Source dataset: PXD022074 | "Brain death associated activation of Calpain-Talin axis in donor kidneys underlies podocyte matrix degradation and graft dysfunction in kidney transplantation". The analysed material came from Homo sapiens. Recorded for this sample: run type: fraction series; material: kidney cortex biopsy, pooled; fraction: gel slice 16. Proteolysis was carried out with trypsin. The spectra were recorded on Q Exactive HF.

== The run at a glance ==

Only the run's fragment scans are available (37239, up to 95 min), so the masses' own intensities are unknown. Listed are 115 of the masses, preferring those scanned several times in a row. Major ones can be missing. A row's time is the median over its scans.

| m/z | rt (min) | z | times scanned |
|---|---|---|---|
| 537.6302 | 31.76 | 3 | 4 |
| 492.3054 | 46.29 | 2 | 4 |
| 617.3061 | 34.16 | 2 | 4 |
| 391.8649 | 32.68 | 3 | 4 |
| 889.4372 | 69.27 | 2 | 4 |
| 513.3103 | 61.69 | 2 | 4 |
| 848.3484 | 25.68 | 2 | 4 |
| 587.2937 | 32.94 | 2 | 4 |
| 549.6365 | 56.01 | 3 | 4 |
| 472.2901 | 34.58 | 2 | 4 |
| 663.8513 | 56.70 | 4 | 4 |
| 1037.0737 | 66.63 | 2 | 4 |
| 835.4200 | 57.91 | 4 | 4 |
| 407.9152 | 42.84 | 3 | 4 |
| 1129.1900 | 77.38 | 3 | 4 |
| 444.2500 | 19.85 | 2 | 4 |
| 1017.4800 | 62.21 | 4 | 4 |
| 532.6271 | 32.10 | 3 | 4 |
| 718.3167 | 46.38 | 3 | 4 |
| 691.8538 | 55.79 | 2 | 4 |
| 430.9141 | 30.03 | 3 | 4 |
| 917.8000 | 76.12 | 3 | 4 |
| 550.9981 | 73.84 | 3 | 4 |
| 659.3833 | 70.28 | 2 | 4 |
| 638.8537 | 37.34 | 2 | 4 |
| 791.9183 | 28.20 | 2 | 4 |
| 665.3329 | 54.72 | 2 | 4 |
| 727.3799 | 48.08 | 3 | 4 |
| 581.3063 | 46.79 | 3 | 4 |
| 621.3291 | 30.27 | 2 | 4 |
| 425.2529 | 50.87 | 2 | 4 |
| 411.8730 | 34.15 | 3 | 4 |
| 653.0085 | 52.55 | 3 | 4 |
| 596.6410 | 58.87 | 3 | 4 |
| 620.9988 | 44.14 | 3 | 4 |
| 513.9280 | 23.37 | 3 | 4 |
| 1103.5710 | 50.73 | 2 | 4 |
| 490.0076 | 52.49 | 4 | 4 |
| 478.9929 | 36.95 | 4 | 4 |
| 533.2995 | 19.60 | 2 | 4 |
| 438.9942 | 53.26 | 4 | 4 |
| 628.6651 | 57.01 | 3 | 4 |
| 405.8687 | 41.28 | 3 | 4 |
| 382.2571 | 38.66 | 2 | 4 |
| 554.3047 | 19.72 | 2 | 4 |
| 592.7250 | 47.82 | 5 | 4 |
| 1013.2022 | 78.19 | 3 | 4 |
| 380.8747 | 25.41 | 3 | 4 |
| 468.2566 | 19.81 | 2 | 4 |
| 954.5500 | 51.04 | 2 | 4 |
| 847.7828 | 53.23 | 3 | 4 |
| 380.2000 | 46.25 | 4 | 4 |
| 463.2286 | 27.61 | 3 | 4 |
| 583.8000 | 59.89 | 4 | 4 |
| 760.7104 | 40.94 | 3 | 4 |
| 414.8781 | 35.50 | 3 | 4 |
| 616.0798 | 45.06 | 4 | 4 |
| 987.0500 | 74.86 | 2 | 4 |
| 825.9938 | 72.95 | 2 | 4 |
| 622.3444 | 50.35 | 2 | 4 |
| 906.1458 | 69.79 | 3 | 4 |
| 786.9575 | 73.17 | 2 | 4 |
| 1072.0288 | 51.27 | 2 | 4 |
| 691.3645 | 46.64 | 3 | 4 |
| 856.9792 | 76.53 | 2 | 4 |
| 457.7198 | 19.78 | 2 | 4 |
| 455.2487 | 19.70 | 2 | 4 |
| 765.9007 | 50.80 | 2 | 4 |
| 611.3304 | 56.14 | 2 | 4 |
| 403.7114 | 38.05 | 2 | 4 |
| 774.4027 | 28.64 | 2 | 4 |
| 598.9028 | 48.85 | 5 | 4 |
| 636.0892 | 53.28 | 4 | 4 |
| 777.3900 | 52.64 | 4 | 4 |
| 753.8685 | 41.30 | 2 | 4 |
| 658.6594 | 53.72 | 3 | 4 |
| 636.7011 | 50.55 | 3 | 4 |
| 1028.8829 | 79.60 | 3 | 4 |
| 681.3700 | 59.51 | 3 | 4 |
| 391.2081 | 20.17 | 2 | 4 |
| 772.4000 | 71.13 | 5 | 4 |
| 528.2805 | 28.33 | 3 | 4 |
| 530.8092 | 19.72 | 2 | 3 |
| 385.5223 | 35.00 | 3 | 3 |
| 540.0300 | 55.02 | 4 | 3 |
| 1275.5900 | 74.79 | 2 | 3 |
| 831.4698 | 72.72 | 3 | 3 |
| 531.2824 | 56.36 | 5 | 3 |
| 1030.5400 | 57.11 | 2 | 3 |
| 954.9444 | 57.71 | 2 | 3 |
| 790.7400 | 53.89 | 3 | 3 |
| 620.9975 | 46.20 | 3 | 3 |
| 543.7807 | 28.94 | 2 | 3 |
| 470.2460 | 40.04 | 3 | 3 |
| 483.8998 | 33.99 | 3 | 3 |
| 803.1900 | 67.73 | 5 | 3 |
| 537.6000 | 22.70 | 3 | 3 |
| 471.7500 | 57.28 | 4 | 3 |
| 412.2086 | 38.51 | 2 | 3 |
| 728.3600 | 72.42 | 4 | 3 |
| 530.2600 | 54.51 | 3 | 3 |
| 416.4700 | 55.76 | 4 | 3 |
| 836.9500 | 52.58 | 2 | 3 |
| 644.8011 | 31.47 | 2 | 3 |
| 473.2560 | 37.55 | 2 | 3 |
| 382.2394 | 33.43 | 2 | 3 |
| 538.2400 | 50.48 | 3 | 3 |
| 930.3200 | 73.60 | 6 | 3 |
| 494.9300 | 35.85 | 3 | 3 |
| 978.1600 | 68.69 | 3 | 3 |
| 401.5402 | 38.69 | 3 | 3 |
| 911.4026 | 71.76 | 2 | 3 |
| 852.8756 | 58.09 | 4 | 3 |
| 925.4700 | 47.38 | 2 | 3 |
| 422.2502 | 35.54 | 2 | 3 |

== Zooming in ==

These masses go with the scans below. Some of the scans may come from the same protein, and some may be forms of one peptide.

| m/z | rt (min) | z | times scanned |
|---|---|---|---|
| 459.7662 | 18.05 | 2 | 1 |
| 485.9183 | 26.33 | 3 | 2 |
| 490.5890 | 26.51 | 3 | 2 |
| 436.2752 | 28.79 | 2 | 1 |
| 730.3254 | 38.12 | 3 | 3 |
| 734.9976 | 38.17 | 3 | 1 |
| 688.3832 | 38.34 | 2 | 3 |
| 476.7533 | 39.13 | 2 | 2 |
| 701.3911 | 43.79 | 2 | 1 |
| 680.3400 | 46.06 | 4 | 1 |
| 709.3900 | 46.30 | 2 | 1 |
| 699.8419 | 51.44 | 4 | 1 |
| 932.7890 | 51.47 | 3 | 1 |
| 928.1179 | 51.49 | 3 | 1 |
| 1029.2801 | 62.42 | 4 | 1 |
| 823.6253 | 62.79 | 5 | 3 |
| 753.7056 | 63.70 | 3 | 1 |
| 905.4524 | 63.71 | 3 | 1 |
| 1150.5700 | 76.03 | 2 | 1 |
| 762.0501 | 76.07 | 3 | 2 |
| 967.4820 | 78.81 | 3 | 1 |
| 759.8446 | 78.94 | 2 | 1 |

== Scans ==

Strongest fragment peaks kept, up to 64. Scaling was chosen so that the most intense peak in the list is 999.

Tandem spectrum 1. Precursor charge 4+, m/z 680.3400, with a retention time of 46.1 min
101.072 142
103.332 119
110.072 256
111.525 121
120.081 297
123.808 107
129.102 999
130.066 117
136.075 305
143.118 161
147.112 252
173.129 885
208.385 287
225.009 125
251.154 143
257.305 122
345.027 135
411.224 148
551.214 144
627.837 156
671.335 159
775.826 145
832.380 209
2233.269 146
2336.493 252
Fragment ions: none
First choice: not identified

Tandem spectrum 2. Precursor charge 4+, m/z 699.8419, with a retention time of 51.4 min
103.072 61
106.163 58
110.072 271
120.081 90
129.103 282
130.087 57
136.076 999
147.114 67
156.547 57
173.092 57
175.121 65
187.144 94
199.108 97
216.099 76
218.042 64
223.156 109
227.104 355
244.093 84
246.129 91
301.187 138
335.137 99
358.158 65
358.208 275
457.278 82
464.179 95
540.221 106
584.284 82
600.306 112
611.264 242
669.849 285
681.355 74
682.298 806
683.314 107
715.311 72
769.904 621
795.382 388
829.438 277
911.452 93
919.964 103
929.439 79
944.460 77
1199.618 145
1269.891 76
Fragment ions: none
First choice: unidentified

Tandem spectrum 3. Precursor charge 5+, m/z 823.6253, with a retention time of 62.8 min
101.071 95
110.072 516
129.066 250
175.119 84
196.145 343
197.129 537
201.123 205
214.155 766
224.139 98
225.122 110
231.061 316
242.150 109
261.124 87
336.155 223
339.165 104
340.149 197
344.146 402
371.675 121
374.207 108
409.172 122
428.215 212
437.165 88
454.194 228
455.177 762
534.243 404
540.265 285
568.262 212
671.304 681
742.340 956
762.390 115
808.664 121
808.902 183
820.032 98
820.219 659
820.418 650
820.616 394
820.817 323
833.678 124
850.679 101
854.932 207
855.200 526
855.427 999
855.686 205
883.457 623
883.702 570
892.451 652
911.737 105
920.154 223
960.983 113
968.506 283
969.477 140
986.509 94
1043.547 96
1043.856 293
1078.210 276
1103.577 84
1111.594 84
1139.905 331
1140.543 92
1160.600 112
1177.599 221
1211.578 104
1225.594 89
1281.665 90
Fragment ions: 855.427 -> y7, 742.340 -> y6, 214.155 -> a2, 455.177 -> b4-NH3, 671.304 -> y5, 820.219 -> p-NH3^5, 892.451 -> y15++, 820.418 -> p-NH3^5 iso1, 883.457 -> y15-H2O++, 110.072 -> imm. H, 534.243 -> y4, 344.146 -> internal-IDD, 820.616 -> p-NH3^5 iso2, 820.817 -> p-NH3^5 iso3, 231.061 -> internal-DD, 540.265 -> y9-H2O++, 968.506 -> y8, 454.194 -> b4-H2O, 336.155 -> y5++, 568.262 -> b5-NH3, 428.215 -> y7++, 201.123 -> internal-LS, 340.149 -> b3-NH3, 371.675 -> y6++, 762.390 -> y13++, 960.983 -> y16++, 225.122 -> b2-NH3, 242.150 -> b2, 374.207 -> y3, 1211.578 -> y10, 339.165 -> b3-H2O, 820.032 -> p-H2O^5, 224.139 -> b2-H2O, 101.071 -> a1, 261.124 -> internal-PY, 175.119 -> y1
First choice: QIDDILSVASVRPAVLQVEC(cam)HPYLAQNELIAHC(cam)QAR (90%)
Source protein: Aldo-keto reductase family 1 member A1 (AKR1A1, P14550)

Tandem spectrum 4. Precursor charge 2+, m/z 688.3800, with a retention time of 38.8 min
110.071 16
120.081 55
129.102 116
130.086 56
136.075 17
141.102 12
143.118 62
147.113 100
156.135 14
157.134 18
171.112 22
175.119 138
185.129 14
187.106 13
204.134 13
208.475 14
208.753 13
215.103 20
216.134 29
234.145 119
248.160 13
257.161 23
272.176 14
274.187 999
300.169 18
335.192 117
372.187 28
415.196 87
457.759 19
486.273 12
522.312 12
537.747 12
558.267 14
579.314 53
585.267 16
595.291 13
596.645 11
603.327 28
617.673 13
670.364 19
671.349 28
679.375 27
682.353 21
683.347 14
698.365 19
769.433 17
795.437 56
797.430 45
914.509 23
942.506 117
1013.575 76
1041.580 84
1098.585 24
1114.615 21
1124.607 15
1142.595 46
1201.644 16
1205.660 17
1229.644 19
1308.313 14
Fragment ions: 234.145 -> y2, 942.506 -> b8, 335.192 -> y3, 129.102 -> y1-H2O, 147.113 -> y1, 415.196 -> internal-REE, 1041.580 -> b9, 1013.575 -> a9, 143.118 -> a2, 795.437 -> b7, 130.086 -> y1-NH3, 120.081 -> imm. F, 216.134 -> y2-H2O, 603.327 -> y10++, 679.375 -> p-H2O++, 914.509 -> a8, 171.112 -> b2, 682.353 -> b6, 1229.644 -> b11, 1205.660 -> y10, 1124.607 -> b10-H2O
First choice: AVPREELFVTSK (99%)
Source protein: Aldo-keto reductase family 1 member A1 (AKR1A1, P14550)

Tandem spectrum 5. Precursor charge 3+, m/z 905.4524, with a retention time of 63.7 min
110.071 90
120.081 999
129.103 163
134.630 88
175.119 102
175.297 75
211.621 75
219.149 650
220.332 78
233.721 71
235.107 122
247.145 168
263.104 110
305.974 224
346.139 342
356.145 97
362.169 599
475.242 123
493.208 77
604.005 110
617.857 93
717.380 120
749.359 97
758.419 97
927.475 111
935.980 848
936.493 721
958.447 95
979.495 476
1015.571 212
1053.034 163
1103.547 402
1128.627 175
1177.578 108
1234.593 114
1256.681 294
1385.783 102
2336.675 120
Fragment ions: 120.081 -> imm. F, 935.980 -> y15++, 219.149 -> a2, 362.169 -> b3, 979.495 -> y16++, 1103.547 -> y18++, 1256.681 -> y10, 1128.627 -> y9, 247.145 -> b2, 1053.034 -> y17++, 475.242 -> y3, 235.107 -> internal-FS, 717.380 -> y5, 1234.593 -> y20++, 927.475 -> y15-NH3++, 263.104 -> internal-FD, 1177.578 -> b20++, 175.119 -> y1, 758.419 -> y12++, 356.145 -> internal-PEE
First choice: VFDFTFSPEEMKQLNALNKNWR (99%)
Source protein: Aldo-keto reductase family 1 member A1 (AKR1A1, P14550)

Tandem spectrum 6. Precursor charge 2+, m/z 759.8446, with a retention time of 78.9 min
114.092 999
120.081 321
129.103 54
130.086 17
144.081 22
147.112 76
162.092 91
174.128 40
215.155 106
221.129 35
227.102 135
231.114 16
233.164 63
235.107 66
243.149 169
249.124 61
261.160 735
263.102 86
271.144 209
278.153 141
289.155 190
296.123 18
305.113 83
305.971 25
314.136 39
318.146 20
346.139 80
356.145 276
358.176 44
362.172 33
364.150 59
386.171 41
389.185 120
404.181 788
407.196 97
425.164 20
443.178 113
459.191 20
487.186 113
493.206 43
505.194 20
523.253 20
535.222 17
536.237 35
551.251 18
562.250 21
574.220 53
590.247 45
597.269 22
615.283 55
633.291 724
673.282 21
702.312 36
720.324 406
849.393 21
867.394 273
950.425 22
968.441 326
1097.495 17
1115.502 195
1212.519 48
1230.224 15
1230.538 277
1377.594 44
Fragment ions: 114.092 -> a1, 404.181 -> b3, 261.160 -> a2, 633.291 -> y5, 720.324 -> y6, 968.441 -> y8, 120.081 -> imm. F, 1230.538 -> y10, 356.145 -> internal-PEE, 867.394 -> y7, 271.144 -> b2-H2O, 1115.502 -> y9, 289.155 -> b2, 278.153 -> y2, 227.102 -> internal-PE, 389.185 -> y3-H2O, 443.178 -> internal-SPEE, 487.186 -> internal-PEEM, 407.196 -> y3, 263.102 -> internal-FD, 346.139 -> internal-DFT-H2O, 147.112 -> y1, 235.107 -> internal-FS, 249.124 -> internal-FT, 364.150 -> internal-DFT, 615.283 -> y5-H2O, 129.103 -> y1-H2O, 1212.519 -> y10-H2O, 1377.594 -> y11, 386.171 -> b3-H2O, 314.136 -> internal-SPE, 702.312 -> y6-H2O, 536.237 -> y4, 221.129 -> internal-FT-CO, 950.425 -> y8-H2O, 523.253 -> a4, 296.123 -> internal-SPE-H2O, 551.251 -> b4, 130.086 -> y1-NH3, 1097.495 -> y9-H2O, 231.114 -> internal-FT-H2O
First choice: (ac)-VFDFTFSPEEMK (85%)
Source protein: Aldo-keto reductase family 1 member A1 (AKR1A1, P14550)

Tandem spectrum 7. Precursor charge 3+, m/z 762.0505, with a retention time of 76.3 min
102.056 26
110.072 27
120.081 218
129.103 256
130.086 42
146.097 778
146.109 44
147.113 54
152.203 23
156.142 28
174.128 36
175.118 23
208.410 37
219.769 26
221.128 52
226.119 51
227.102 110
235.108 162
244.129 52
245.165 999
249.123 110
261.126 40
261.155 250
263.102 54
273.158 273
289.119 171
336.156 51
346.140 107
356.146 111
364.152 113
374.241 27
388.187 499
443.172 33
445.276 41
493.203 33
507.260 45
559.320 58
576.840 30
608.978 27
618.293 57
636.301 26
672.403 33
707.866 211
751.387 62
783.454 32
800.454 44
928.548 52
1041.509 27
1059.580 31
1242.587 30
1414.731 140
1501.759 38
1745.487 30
Fragment ions: 245.165 -> a2, 388.187 -> b3, 273.158 -> b2, 129.103 -> y1-H2O, 261.155 -> y2, 120.081 -> imm. F, 707.866 -> y12++, 235.108 -> internal-FS, 1414.731 -> y12, 364.152 -> internal-DFT, 356.146 -> internal-PEE, 227.102 -> internal-PE, 249.123 -> internal-FT, 346.140 -> internal-DFT-H2O, 751.387 -> y13++, 559.320 -> y5, 618.293 -> b5-H2O, 147.113 -> y1, 263.102 -> internal-FD, 928.548 -> y8, 221.128 -> internal-FT-CO, 244.129 -> y2-NH3, 336.156 -> internal-TFS, 800.454 -> y7, 130.086 -> y1-NH3, 445.276 -> y4, 1501.759 -> y13, 672.403 -> y6, 1059.580 -> y9, 374.241 -> y3, 636.301 -> b5, 102.056 -> imm. E
First choice: (+26)-VFDFTFSPEEMKQLNALNK (90%)
Source protein: Aldo-keto reductase family 1 member A1 (AKR1A1, P14550)

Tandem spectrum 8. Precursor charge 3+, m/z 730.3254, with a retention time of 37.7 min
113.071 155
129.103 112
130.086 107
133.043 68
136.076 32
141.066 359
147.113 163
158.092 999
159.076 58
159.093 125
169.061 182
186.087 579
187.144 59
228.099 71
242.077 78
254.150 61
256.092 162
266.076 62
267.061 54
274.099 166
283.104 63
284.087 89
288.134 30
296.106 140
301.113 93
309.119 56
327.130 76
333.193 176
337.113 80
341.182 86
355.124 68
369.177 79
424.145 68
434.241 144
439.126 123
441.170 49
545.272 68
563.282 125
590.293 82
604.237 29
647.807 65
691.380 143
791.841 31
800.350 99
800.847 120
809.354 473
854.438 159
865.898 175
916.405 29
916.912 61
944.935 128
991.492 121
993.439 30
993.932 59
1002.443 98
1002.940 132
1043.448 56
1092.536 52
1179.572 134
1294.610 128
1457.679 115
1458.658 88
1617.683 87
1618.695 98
Fragment ions: 158.092 -> a2, 186.087 -> b2, 809.354 -> y12++, 141.066 -> internal-GT-H2O, 169.061 -> b2-NH3, 333.193 -> y2, 865.898 -> y13++, 147.113 -> y1, 854.438 -> y6, 434.241 -> y3, 691.380 -> y5, 1179.572 -> y9, 1002.940 -> y16++ iso1, 1294.610 -> y10, 944.935 -> y15++, 563.282 -> y4, 159.093 -> imm. W, 439.126 -> internal-C(cam)YD, 991.492 -> y7, 800.847 -> y12-NH3++, 1457.679 -> y11, 129.103 -> y1-H2O, 130.086 -> y1-NH3, 800.350 -> y12-H2O++, 1618.695 -> y12 iso1, 1002.443 -> y16++, 301.113 -> b3, 284.087 -> b3-NH3, 1617.683 -> y12, 590.293 -> y9++, 133.043 -> imm. C(cam), 545.272 -> y4-H2O, 647.807 -> y10++, 283.104 -> b3-H2O, 916.912 -> y14++ iso1, 993.932 -> y16-NH3++, 159.076 -> internal-GT, 1092.536 -> y8, 441.170 -> b5-H2O, 136.076 -> imm. Y, 993.439 -> y16-H2O++, 288.134 -> internal-TW, 916.405 -> y14++
First choice: NADGTIC(cam)YDSTHYKETWK (99%)
Source protein: Aldo-keto reductase family 1 member A1 (AKR1A1, P14550)

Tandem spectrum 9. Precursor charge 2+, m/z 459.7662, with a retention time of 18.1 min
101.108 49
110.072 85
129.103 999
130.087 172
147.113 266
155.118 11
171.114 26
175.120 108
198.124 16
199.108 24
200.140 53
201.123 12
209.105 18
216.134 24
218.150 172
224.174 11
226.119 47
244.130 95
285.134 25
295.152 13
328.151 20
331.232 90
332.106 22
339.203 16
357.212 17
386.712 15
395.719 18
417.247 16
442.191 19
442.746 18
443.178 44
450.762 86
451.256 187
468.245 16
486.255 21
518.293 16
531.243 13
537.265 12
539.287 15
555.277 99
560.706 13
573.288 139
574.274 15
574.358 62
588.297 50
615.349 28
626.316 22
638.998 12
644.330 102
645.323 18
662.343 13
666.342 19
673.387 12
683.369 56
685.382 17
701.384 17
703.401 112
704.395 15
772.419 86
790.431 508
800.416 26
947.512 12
Fragment ions: 129.103 -> y1-H2O, 790.431 -> y7, 147.113 -> y1, 451.256 -> p-NH3++, 218.150 -> y2, 130.087 -> y1-NH3, 703.401 -> y6, 244.130 -> internal-DK, 331.232 -> y3, 450.762 -> p-H2O++, 772.419 -> b7, 574.358 -> y5, 683.369 -> b6-H2O, 200.140 -> y2-H2O, 588.297 -> b5, 101.108 -> a1, 443.178 -> b4-NH3, 216.134 -> b2, 199.108 -> b2-NH3, 486.255 -> internal-EDKL, 328.151 -> b3-NH3, 442.191 -> b4-H2O, 395.719 -> y7++, 701.384 -> b6, 357.212 -> internal-DKL, 685.382 -> y6-H2O, 198.124 -> b2-H2O, 386.712 -> b7++, 201.123 -> y2-NH3, 673.387 -> a6
First choice: KSEDKLAK (99%)
Source protein: COP9 signalosome complex subunit 5 (COPS5, Q92905)

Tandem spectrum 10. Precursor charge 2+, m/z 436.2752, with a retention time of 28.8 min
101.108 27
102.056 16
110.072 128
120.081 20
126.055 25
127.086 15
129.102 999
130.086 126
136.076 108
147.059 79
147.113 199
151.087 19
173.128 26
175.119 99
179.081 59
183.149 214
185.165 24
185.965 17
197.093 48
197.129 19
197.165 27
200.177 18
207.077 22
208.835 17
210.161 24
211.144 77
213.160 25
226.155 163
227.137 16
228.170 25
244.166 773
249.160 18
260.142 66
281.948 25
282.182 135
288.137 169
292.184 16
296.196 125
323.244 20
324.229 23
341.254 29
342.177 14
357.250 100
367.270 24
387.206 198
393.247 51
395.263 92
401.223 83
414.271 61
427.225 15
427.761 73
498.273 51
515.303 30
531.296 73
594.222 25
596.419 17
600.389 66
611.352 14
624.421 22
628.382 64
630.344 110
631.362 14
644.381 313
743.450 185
Fragment ions: 129.102 -> y1-H2O, 244.166 -> y2, 644.381 -> y5, 147.113 -> y1, 387.206 -> internal-VIC(pam), 743.450 -> y6, 226.155 -> y2-H2O, 130.086 -> y1-NH3, 357.250 -> y3, 401.223 -> internal-IC(pam)I, 211.144 -> b2-NH3, 531.296 -> y4, 427.761 -> p-NH3++, 600.389 -> a5, 628.382 -> b5, 498.273 -> b4-NH3, 515.303 -> b4, 341.254 -> b3, 101.108 -> a1, 228.170 -> b2, 210.161 -> b2-H2O, 324.229 -> b3-NH3, 323.244 -> b3-H2O, 200.177 -> a2, 227.137 -> y2-NH3
First choice: KVIC(pam)IPK (90%)
Source protein: Aldo-keto reductase family 1 member A1 (AKR1A1, P14550)

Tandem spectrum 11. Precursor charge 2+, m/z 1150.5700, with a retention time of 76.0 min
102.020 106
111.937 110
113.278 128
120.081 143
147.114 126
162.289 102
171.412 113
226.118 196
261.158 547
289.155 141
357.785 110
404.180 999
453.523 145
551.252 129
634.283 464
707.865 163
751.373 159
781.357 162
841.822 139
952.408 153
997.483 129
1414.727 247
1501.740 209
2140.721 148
Fragment ions: 404.180 -> b3, 261.158 -> y2, 634.283 -> b5-H2O, 1414.727 -> y12, 1501.740 -> y13, 707.865 -> y12++, 781.357 -> b6-H2O, 751.373 -> y13++, 120.081 -> imm. F, 289.155 -> b2, 551.252 -> b4, 997.483 -> y17-H2O++, 147.114 -> y1
First choice: (ac)-VFDFTFSPEEMKQLNALNK (40%)
Source protein: Aldo-keto reductase family 1 member A1 (AKR1A1, P14550), if the peptide is right

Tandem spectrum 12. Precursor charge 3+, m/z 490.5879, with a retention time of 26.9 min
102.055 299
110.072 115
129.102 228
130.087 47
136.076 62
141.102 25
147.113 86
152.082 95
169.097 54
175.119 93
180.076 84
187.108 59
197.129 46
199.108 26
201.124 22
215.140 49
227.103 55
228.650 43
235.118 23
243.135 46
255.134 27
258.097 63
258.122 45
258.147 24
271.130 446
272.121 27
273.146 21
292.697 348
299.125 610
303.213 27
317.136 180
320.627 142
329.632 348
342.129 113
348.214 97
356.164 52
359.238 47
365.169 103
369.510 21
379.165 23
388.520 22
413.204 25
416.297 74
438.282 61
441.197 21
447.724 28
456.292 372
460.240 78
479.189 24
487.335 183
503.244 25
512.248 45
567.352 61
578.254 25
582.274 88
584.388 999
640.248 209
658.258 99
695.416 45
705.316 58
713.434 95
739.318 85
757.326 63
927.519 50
Fragment ions: 584.388 -> y5, 299.125 -> b2-H2O, 292.697 -> y5++, 329.632 -> b5++, 102.055 -> imm. E, 129.102 -> y1-H2O, 640.248 -> b5-H2O, 487.335 -> y4, 317.136 -> b2, 320.627 -> b5-H2O++, 110.072 -> imm. H, 342.129 -> internal-PED, 658.258 -> b5, 348.214 -> y6-H2O++, 152.082 -> a1, 713.434 -> y6, 147.113 -> y1, 739.318 -> b6-H2O, 180.076 -> b1, 416.297 -> y3, 757.326 -> b6, 438.282 -> internal-PALR, 227.103 -> internal-PE, 169.097 -> internal-PA, 927.519 -> y8, 130.087 -> y1-NH3, 695.416 -> y6-H2O, 272.121 -> b4++, 303.213 -> y2, 199.108 -> internal-PE-CO, 141.102 -> internal-PA-CO, 479.189 -> internal-HPED, 235.118 -> internal-HP, 379.165 -> b6++, 441.197 -> internal-PEDV
First choice: (ac)-HHPEDVEPALRK (90%)
Source protein: Aldo-keto reductase family 1 member A1 (AKR1A1, P14550)

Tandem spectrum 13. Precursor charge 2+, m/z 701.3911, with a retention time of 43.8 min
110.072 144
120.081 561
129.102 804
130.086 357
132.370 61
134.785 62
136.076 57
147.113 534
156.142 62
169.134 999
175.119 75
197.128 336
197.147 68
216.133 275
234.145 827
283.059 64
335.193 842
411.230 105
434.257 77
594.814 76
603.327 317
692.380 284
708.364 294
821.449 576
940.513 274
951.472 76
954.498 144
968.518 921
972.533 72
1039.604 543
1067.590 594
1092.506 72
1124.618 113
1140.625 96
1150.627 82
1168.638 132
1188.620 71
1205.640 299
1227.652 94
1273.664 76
Against scan 4, this peptide measures about 26.02 Da heavier. Shared peaks include that scan's y1, y2, y3, y10 and y10++. Shifted by that mass: scan 4's b2 to 197.128, b6 to 708.364, b7 to 821.449, b8 to 968.518, b9 to 1067.590.
Fragment ions: 169.134 -> a2, 968.518 -> b8, 335.193 -> y3, 234.145 -> y2, 129.102 -> y1-H2O, 1067.590 -> b9, 821.449 -> b7, 120.081 -> imm. F, 147.113 -> y1, 130.086 -> y1-NH3, 197.128 -> b2, 603.327 -> y10++, 1205.640 -> y10, 708.364 -> b6, 692.380 -> p-H2O++, 216.133 -> y2-H2O, 1168.638 -> b10, 411.230 -> b7++, 1150.627 -> b10-H2O, 434.257 -> y4, 594.814 -> y10-NH3++, 1188.620 -> y10-NH3
First choice: (+26)-AVPREELFVTSK (80%)
Source protein: Aldo-keto reductase family 1 member A1 (AKR1A1, P14550), if the peptide is right

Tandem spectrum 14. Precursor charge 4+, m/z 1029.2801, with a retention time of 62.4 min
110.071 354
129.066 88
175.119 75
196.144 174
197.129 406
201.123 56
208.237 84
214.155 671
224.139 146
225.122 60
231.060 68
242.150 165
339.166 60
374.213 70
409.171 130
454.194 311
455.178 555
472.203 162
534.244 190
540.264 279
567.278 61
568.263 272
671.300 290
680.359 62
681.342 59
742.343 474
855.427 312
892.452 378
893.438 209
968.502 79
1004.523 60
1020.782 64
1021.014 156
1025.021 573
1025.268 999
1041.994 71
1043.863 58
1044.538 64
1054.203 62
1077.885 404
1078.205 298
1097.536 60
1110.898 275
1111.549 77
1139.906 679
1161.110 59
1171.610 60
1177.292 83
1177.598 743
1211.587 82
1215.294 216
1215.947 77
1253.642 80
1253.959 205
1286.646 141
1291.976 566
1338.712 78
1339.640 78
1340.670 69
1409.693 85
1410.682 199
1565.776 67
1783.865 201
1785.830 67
Same neutral mass as scan 3, in a different charge state and at about the same time. Shared peaks include scan 3's y3, y4, y5, y6, y7, y8, y10 and y15++.
Fragment ions: 1025.268 -> p-NH3++++ iso1, 214.155 -> a2, 1025.021 -> p-NH3++++, 455.178 -> b4-NH3, 742.343 -> y6, 892.452 -> y15++, 110.071 -> imm. H, 855.427 -> y7, 454.194 -> b4-H2O, 671.300 -> y5, 540.264 -> y9-H2O++, 568.263 -> b5-NH3, 1783.865 -> y15, 1410.682 -> y12, 534.244 -> y4, 242.150 -> b2, 472.203 -> b4, 224.139 -> b2-H2O, 1177.292 -> y31+++, 1211.587 -> y10, 968.502 -> y8, 1339.640 -> y11, 175.119 -> y1, 374.213 -> y3, 231.060 -> internal-DD, 680.359 -> b6-H2O, 567.278 -> b5-H2O, 339.166 -> b3-H2O, 225.122 -> b2-NH3, 1097.536 -> y9, 681.342 -> b6-NH3, 201.123 -> internal-LS
First choice: QIDDILSVASVRPAVLQVEC(cam)HPYLAQNELIAHC(cam)QAR (90%)
Source protein: Aldo-keto reductase family 1 member A1 (AKR1A1, P14550)

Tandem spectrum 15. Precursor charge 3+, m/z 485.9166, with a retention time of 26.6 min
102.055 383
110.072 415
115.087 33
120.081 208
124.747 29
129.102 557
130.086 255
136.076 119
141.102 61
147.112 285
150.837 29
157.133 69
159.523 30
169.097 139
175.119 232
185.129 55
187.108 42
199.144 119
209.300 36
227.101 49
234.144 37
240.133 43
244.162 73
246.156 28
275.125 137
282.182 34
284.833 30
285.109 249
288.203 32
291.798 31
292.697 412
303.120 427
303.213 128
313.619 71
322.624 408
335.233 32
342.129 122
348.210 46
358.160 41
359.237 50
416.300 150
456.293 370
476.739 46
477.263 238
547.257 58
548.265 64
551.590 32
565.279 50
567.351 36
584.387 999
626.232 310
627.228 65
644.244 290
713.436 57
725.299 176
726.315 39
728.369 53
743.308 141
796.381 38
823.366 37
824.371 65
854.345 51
Compared with scan 12, the neutral mass is about 14.01 Da lighter. Recurring here: that scan's y1, y2, y3, y5, y5++ and y6. Moved by the same mass, divided by the ion's charge: that scan's b2 to 303.120, b5 to 644.244, b5++ to 322.624, b6 to 743.308.
Fragment ions: 584.387 -> y5, 129.102 -> y1-H2O, 303.120 -> b2, 110.072 -> imm. H, 292.697 -> y5++, 322.624 -> b5++, 102.055 -> imm. E, 626.232 -> b5-H2O, 644.244 -> b5, 147.112 -> y1, 130.086 -> y1-NH3, 285.109 -> b2-H2O, 725.299 -> b6-H2O, 416.300 -> y3, 743.308 -> b6, 169.097 -> internal-PA, 275.125 -> a2, 303.213 -> y2, 342.129 -> internal-PED, 313.619 -> b5-H2O++, 157.133 -> internal-AL-CO, 141.102 -> internal-PA-CO, 713.436 -> y6, 185.129 -> internal-AL, 728.369 -> p++, 854.345 -> b7-H2O, 227.101 -> internal-PE, 348.210 -> y6-H2O++, 282.182 -> internal-PAL
First choice: (fo)-HHPEDVEPALRK (90%)
Source protein: Aldo-keto reductase family 1 member A1 (AKR1A1, P14550)

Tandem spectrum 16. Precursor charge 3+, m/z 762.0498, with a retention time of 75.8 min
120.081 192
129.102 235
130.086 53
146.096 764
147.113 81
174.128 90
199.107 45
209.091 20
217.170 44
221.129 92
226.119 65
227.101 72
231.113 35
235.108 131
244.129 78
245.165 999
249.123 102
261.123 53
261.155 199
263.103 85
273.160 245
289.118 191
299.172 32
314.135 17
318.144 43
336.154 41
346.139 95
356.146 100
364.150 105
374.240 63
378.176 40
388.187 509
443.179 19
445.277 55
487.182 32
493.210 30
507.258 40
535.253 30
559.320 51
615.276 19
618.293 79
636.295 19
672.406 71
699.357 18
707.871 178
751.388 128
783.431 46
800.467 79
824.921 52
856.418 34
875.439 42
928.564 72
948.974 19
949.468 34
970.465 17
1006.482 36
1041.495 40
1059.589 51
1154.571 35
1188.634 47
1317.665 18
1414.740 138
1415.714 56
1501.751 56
The same precursor as scan 7 and at about the same time. The peaks in common include scan 7's y6, y7, y8, y9, y12, y12++, y13 and y13++.
Fragment ions: 245.165 -> a2, 388.187 -> b3, 273.160 -> b2, 129.102 -> y1-H2O, 261.155 -> y2, 120.081 -> imm. F, 707.871 -> y12++, 1414.740 -> y12, 235.108 -> internal-FS, 751.388 -> y13++, 364.150 -> internal-DFT, 249.123 -> internal-FT, 356.146 -> internal-PEE, 346.139 -> internal-DFT-H2O, 221.129 -> internal-FT-CO, 263.103 -> internal-FD, 147.113 -> y1, 800.467 -> y7, 618.293 -> b5-H2O, 244.129 -> y2-NH3, 928.564 -> y8, 227.101 -> internal-PE, 672.406 -> y6, 374.240 -> y3, 1501.751 -> y13, 445.277 -> y4, 130.086 -> y1-NH3, 824.921 -> y14++, 1059.589 -> y9, 559.320 -> y5, 1188.634 -> y10, 783.431 -> y7-NH3, 199.107 -> internal-PE-CO, 318.144 -> internal-TFS-H2O, 875.439 -> y15++, 336.154 -> internal-TFS, 507.258 -> a4, 1006.482 -> y17++, 231.113 -> internal-FT-H2O, 949.468 -> y16++ iso1, 299.172 -> internal-LNA, 487.182 -> internal-PEEM, 535.253 -> b4, 209.091 -> internal-PE-H2O, 443.179 -> internal-SPEE, 636.295 -> b5, 948.974 -> y16++, 615.276 -> internal-PEEMK, 1317.665 -> y11, 699.357 -> y12-NH3++, 314.135 -> internal-SPE
First choice: (+26)-VFDFTFSPEEMKQLNALNK (85%)
Source protein: Aldo-keto reductase family 1 member A1 (AKR1A1, P14550)

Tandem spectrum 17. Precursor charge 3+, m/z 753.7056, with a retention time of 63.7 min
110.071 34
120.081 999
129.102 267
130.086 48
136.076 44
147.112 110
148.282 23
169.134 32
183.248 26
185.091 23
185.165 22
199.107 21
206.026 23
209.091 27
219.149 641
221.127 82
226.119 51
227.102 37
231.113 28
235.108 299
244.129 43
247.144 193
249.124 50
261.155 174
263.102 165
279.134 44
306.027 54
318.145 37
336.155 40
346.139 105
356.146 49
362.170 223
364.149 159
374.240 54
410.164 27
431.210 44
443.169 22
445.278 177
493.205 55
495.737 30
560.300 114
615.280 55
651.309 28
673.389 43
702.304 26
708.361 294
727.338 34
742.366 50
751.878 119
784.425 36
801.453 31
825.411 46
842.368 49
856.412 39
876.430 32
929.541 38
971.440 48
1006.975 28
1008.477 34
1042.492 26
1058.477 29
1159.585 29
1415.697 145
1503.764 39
Compared with scan 16, the neutral mass is about 25.03 Da lighter. Recurring here: scan 16's y1, y2, y3 and y4.
Fragment ions: 120.081 -> imm. F, 219.149 -> a2, 235.108 -> internal-FS, 708.361 -> y12++, 129.102 -> y1-H2O, 362.170 -> b3, 247.144 -> b2, 445.278 -> y4, 261.155 -> y2, 263.102 -> internal-FD, 364.149 -> internal-DFT, 751.878 -> y13++, 560.300 -> y5, 147.112 -> y1, 346.139 -> internal-DFT-H2O, 221.127 -> internal-FT-CO, 615.280 -> internal-PEEMK, 374.240 -> y3, 249.124 -> internal-FT, 356.146 -> internal-PEE, 130.086 -> y1-NH3, 825.411 -> y14++, 673.389 -> y6, 244.129 -> y2-NH3, 336.155 -> internal-TFS, 929.541 -> y8, 227.102 -> internal-PE, 318.145 -> internal-TFS-H2O, 784.425 -> y7-NH3, 801.453 -> y7, 1006.975 -> y17++, 231.113 -> internal-FT-H2O, 209.091 -> internal-PE-H2O, 185.091 -> internal-SP, 199.107 -> internal-PE-CO
First choice: VFDFTFSPEEMKQLN(deam)ALNK (99%)
Source protein: Aldo-keto reductase family 1 member A1 (AKR1A1, P14550)

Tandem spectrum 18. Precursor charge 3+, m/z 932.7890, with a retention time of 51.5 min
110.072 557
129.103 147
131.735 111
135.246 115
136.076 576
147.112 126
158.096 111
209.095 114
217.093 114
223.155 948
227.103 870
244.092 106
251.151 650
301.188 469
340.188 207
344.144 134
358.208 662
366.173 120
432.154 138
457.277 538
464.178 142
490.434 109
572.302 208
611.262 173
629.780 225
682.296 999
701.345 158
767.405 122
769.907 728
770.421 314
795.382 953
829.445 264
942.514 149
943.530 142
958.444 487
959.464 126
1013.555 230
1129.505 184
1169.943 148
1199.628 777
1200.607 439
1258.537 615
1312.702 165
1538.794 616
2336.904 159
Fragment ions: 682.296 -> b6, 795.382 -> b7, 223.155 -> a2, 227.103 -> internal-EP, 1199.628 -> y12, 769.907 -> y15++, 358.208 -> y4, 251.151 -> b2, 1538.794 -> y15, 1258.537 -> b11, 136.076 -> imm. Y, 110.072 -> imm. H, 457.277 -> y5, 958.444 -> b8, 301.188 -> y3, 829.445 -> y8, 1013.555 -> y10, 629.780 -> b11++, 572.302 -> y6, 340.188 -> internal-PEI, 1129.505 -> b10, 611.262 -> b5, 1312.702 -> y13, 701.345 -> y7, 942.514 -> y9, 129.103 -> y1-H2O, 464.178 -> internal-YGNE, 432.154 -> internal-DC(pam)AA, 344.144 -> internal-EDV, 147.112 -> y1, 366.173 -> b3, 244.092 -> internal-NE
First choice: HIDC(pam)AAIYGNEPEIGEALKEDVGPGK (75%)
Source protein: Aldo-keto reductase family 1 member A1 (AKR1A1, P14550), if the peptide is right

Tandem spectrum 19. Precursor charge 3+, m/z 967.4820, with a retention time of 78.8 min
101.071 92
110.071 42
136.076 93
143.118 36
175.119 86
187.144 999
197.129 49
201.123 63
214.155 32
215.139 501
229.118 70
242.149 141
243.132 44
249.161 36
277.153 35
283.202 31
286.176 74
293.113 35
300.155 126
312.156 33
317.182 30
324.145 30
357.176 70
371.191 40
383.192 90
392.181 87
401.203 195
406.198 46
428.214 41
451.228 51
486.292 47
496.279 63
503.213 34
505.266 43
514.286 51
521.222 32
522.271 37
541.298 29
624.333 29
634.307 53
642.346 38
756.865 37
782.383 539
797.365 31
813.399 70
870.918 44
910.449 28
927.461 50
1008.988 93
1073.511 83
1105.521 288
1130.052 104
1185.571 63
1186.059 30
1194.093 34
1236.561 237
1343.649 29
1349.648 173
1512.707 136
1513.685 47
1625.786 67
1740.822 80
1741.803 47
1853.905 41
Fragment ions: 187.144 -> a2, 782.383 -> y6, 215.139 -> b2, 1105.521 -> y8, 1236.561 -> y9, 401.203 -> b4, 1349.648 -> y10, 242.149 -> internal-LQ, 1512.707 -> y11, 300.155 -> internal-LAD, 1130.052 -> y17++, 136.076 -> imm. Y, 1008.988 -> y15++, 101.071 -> imm. Q, 383.192 -> b4-H2O, 392.181 -> internal-YLD, 175.119 -> y1, 1073.511 -> y16++, 1740.822 -> y13, 286.176 -> b3, 229.118 -> internal-DL, 813.399 -> y12++, 357.176 -> internal-DLQ, 1625.786 -> y12, 1185.571 -> y18-NH3++, 201.123 -> internal-DL-CO, 496.279 -> b5-H2O, 514.286 -> b5, 451.228 -> y3, 927.461 -> y14++, 197.129 -> b2-H2O, 486.292 -> a5, 406.198 -> internal-LEY, 243.132 -> internal-LE, 870.918 -> y13++, 505.266 -> internal-YLDL, 110.071 -> imm. H, 428.214 -> internal-ADLQ, 1853.905 -> y14, 371.191 -> internal-QLE, 642.346 -> b6, 522.271 -> y4, 756.865 -> y11++, 249.161 -> internal-YL-CO, 277.153 -> internal-YL, 293.113 -> internal-EY, 521.222 -> internal-EYLD, 214.155 -> internal-LQ-CO, 324.145 -> internal-HW, 624.333 -> b6-H2O, 1343.649 -> y21++
First choice: TLADLQLEYLDLYLMHWPYAFER (99%)
Source protein: Aldo-keto reductase family 1 member A1 (AKR1A1, P14550)

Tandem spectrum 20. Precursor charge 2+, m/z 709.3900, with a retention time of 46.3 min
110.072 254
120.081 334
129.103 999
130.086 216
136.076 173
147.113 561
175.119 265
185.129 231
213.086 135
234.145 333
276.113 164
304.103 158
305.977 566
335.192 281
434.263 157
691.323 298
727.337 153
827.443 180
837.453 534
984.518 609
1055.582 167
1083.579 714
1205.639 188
Against scan 4, this peptide measures about 42.02 Da heavier. Recurring here: scan 4's y1, y2, y3 and y10. Shifted by that mass: that scan's b7 to 837.453, b8 to 984.518, b9 to 1083.579.
Fragment ions: 129.103 -> y1-H2O, 1083.579 -> b9, 984.518 -> b8, 147.113 -> y1, 837.453 -> b7, 120.081 -> imm. F, 234.145 -> y2, 335.192 -> y3, 185.129 -> a2, 130.086 -> y1-NH3, 1205.639 -> y10, 434.263 -> y4
First choice: (ac)-AVPREELFVTSK (85%)
Source protein: Aldo-keto reductase family 1 member A1 (AKR1A1, P14550)

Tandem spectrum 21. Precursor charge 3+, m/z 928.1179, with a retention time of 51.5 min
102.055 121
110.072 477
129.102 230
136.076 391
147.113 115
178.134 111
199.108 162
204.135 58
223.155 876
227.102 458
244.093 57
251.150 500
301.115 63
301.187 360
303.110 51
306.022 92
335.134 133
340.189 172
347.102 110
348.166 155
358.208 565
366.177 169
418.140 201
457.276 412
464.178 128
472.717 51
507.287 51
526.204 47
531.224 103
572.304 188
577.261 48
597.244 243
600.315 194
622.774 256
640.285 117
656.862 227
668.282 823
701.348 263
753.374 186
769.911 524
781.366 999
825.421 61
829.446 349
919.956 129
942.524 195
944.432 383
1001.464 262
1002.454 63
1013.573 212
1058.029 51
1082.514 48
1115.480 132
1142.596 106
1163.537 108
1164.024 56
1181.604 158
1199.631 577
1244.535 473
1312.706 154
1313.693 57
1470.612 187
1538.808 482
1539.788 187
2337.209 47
Fragment ions: 781.366 -> b7, 223.155 -> a2, 668.282 -> b6, 1199.631 -> y12, 358.208 -> y4, 769.911 -> y15++, 251.150 -> b2, 1538.808 -> y15, 110.072 -> imm. H, 1244.535 -> b11, 227.102 -> internal-EP, 457.276 -> y5, 136.076 -> imm. Y, 944.432 -> b8, 301.187 -> y3, 829.446 -> y8, 701.348 -> y7, 1001.464 -> b9, 622.774 -> b11++, 597.244 -> b5, 129.102 -> y1-H2O, 656.862 -> y13++, 1013.573 -> y10, 418.140 -> internal-DC(cam)AA, 942.524 -> y9, 600.315 -> y12++, 572.304 -> y6, 1470.612 -> b13, 753.374 -> a7, 340.189 -> internal-PEI, 366.177 -> b3, 199.108 -> internal-EP-CO, 1181.604 -> y12-H2O, 348.166 -> b3-H2O, 1312.706 -> y13, 335.134 -> internal-YGN, 1115.480 -> b10, 919.956 -> y18++, 464.178 -> internal-YGNE, 102.055 -> imm. E, 640.285 -> a6, 147.113 -> y1, 347.102 -> internal-DC(cam)A, 1163.537 -> b21++, 1142.596 -> y11, 301.115 -> internal-GNE, 825.421 -> y16-H2O++, 204.135 -> y2, 244.093 -> internal-NE, 472.717 -> b8++, 303.110 -> internal-C(cam)AA, 507.287 -> y10++, 1058.029 -> y20++, 526.204 -> b4
First choice: HIDC(cam)AAIYGNEPEIGEALKEDVGPGK (99%)
Source protein: Aldo-keto reductase family 1 member A1 (AKR1A1, P14550)

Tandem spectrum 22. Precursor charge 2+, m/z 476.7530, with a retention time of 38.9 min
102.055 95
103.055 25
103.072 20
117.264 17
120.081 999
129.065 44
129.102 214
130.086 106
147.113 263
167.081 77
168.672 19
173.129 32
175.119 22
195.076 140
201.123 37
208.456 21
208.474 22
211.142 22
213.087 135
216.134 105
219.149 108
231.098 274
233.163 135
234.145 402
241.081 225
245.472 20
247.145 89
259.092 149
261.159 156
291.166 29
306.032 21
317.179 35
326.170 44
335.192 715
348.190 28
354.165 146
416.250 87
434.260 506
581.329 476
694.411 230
Relative to scan 4, this peptide measures about 423.25 Da lighter. Recurring here: scan 4's y1, y2 and y3. Moved by the same mass: scan 4's b6 to 259.092 (b2 here).
Fragment ions: 120.081 -> imm. F, 335.192 -> y3, 434.260 -> y4, 581.329 -> y5, 234.145 -> y2, 231.098 -> a2, 147.113 -> y1, 694.411 -> y6, 241.081 -> b2-H2O, 129.102 -> y1-H2O, 261.159 -> internal-LF, 259.092 -> b2, 354.165 -> b3-H2O, 233.163 -> internal-LF-CO, 219.149 -> internal-FV-CO, 130.086 -> y1-NH3, 216.134 -> y2-H2O, 102.055 -> a1, 247.145 -> internal-FV, 416.250 -> y4-H2O, 201.123 -> internal-VT, 317.179 -> y3-H2O, 173.129 -> internal-VT-CO, 291.166 -> y5++, 348.190 -> internal-FVT
First choice: EELFVTSK (99%)
Source protein: Aldo-keto reductase family 1 member A1 (AKR1A1, P14550)

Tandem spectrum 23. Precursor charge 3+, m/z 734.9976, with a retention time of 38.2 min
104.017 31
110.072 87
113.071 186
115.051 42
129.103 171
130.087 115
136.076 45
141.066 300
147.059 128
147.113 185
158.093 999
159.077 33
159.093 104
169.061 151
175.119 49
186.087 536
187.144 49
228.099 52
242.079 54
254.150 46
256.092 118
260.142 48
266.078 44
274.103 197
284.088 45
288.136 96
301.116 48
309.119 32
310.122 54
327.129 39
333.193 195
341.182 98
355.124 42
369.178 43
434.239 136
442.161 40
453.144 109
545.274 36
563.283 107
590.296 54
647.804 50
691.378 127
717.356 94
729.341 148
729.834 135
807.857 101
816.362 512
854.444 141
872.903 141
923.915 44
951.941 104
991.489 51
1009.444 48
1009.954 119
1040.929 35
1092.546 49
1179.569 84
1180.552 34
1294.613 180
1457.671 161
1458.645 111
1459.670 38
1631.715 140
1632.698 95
Compared with scan 8, the neutral mass is about 14.02 Da heavier. The peaks in common include that scan's y6, y7, y8, y9, y9++, y10, y10++ and y11. Shifted by that mass, divided by the ion's charge: that scan's y12 to 1631.715, y12++ to 816.362, y13++ to 872.903, y15++ to 951.941, y16++ to 1009.444.
Fragment ions: 158.093 -> a2, 186.087 -> b2, 816.362 -> y12++, 141.066 -> internal-GT-H2O, 274.103 -> internal-DGT, 333.193 -> y2, 147.113 -> y1, 1294.613 -> y10, 129.103 -> y1-H2O, 1457.671 -> y11, 169.061 -> b2-NH3, 729.341 -> y11++, 872.903 -> y13++, 854.444 -> y6, 1631.715 -> y12, 434.239 -> y3, 691.378 -> y5, 256.092 -> internal-DGT-H2O, 130.087 -> y1-NH3, 453.144 -> internal-C(pam)YD, 563.283 -> y4, 159.093 -> imm. W, 951.941 -> y15++, 807.857 -> y12-NH3++, 288.136 -> internal-IC(pam), 110.072 -> imm. H, 1179.569 -> y9, 590.296 -> y9++, 991.489 -> y7, 647.804 -> y10++, 1092.546 -> y8, 1009.444 -> y16++, 301.116 -> b3, 260.142 -> internal-IC(pam)-CO, 284.088 -> b3-NH3, 136.076 -> imm. Y, 442.161 -> b5-NH3, 545.274 -> y4-H2O, 159.077 -> internal-GT
First choice: NADGTIC(pam)YDSTHYKETWK (90%)
Source protein: Aldo-keto reductase family 1 member A1 (AKR1A1, P14550)

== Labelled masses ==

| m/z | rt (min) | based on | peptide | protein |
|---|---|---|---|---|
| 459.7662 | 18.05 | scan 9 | KSEDKLAK | COPS5 |
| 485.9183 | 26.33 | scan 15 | (fo)-HHPEDVEPALRK | AKR1A1 |
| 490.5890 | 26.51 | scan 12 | (ac)-HHPEDVEPALRK | AKR1A1 |
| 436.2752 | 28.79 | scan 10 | KVIC(pam)IPK | AKR1A1 |
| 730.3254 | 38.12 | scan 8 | NADGTIC(cam)YDSTHYKETWK | AKR1A1 |
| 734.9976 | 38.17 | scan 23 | NADGTIC(pam)YDSTHYKETWK | AKR1A1 |
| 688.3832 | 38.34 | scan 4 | AVPREELFVTSK | AKR1A1 |
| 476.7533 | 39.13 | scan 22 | EELFVTSK | AKR1A1 |
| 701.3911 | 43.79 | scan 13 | (+26)-AVPREELFVTSK (uncertain) | AKR1A1, if the peptide is right |
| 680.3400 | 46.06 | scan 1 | no label | - |
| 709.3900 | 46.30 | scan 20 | (ac)-AVPREELFVTSK | AKR1A1 |
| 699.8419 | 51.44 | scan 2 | no label | - |
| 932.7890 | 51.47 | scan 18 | HIDC(pam)AAIYGNEPEIGEALKEDVGPGK (uncertain) | AKR1A1, if the peptide is right |
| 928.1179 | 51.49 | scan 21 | HIDC(cam)AAIYGNEPEIGEALKEDVGPGK | AKR1A1 |
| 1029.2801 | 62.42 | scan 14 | QIDDILSVASVRPAVLQVEC(cam)HPYLAQNELIAHC(cam)QAR | AKR1A1 |
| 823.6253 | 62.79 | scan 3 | QIDDILSVASVRPAVLQVEC(cam)HPYLAQNELIAHC(cam)QAR | AKR1A1 |
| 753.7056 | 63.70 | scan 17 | VFDFTFSPEEMKQLN(deam)ALNK | AKR1A1 |
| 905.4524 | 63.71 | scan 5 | VFDFTFSPEEMKQLNALNKNWR | AKR1A1 |
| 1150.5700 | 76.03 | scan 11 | (ac)-VFDFTFSPEEMKQLNALNK (only a guess) | AKR1A1, if the peptide is right |
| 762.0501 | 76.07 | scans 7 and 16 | (+26)-VFDFTFSPEEMKQLNALNK | AKR1A1 |
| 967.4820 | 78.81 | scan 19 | TLADLQLEYLDLYLMHWPYAFER | AKR1A1 |
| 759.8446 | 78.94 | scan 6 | (ac)-VFDFTFSPEEMK | AKR1A1 |

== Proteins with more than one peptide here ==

- Scans 3, 4, 5, 6, 7, 8, 10, 12, 14, 15, 16, 17, 19, 20, 21, 22 and 23: 11 peptides of Aldo-keto reductase family 1 member A1 (AKR1A1, P14550). These scans cover residues 43-80, 86-120, 128-145, 168-203, 257-263 and 276-297 of its 325 residues. Scans 11, 13 and 18 may belong here too.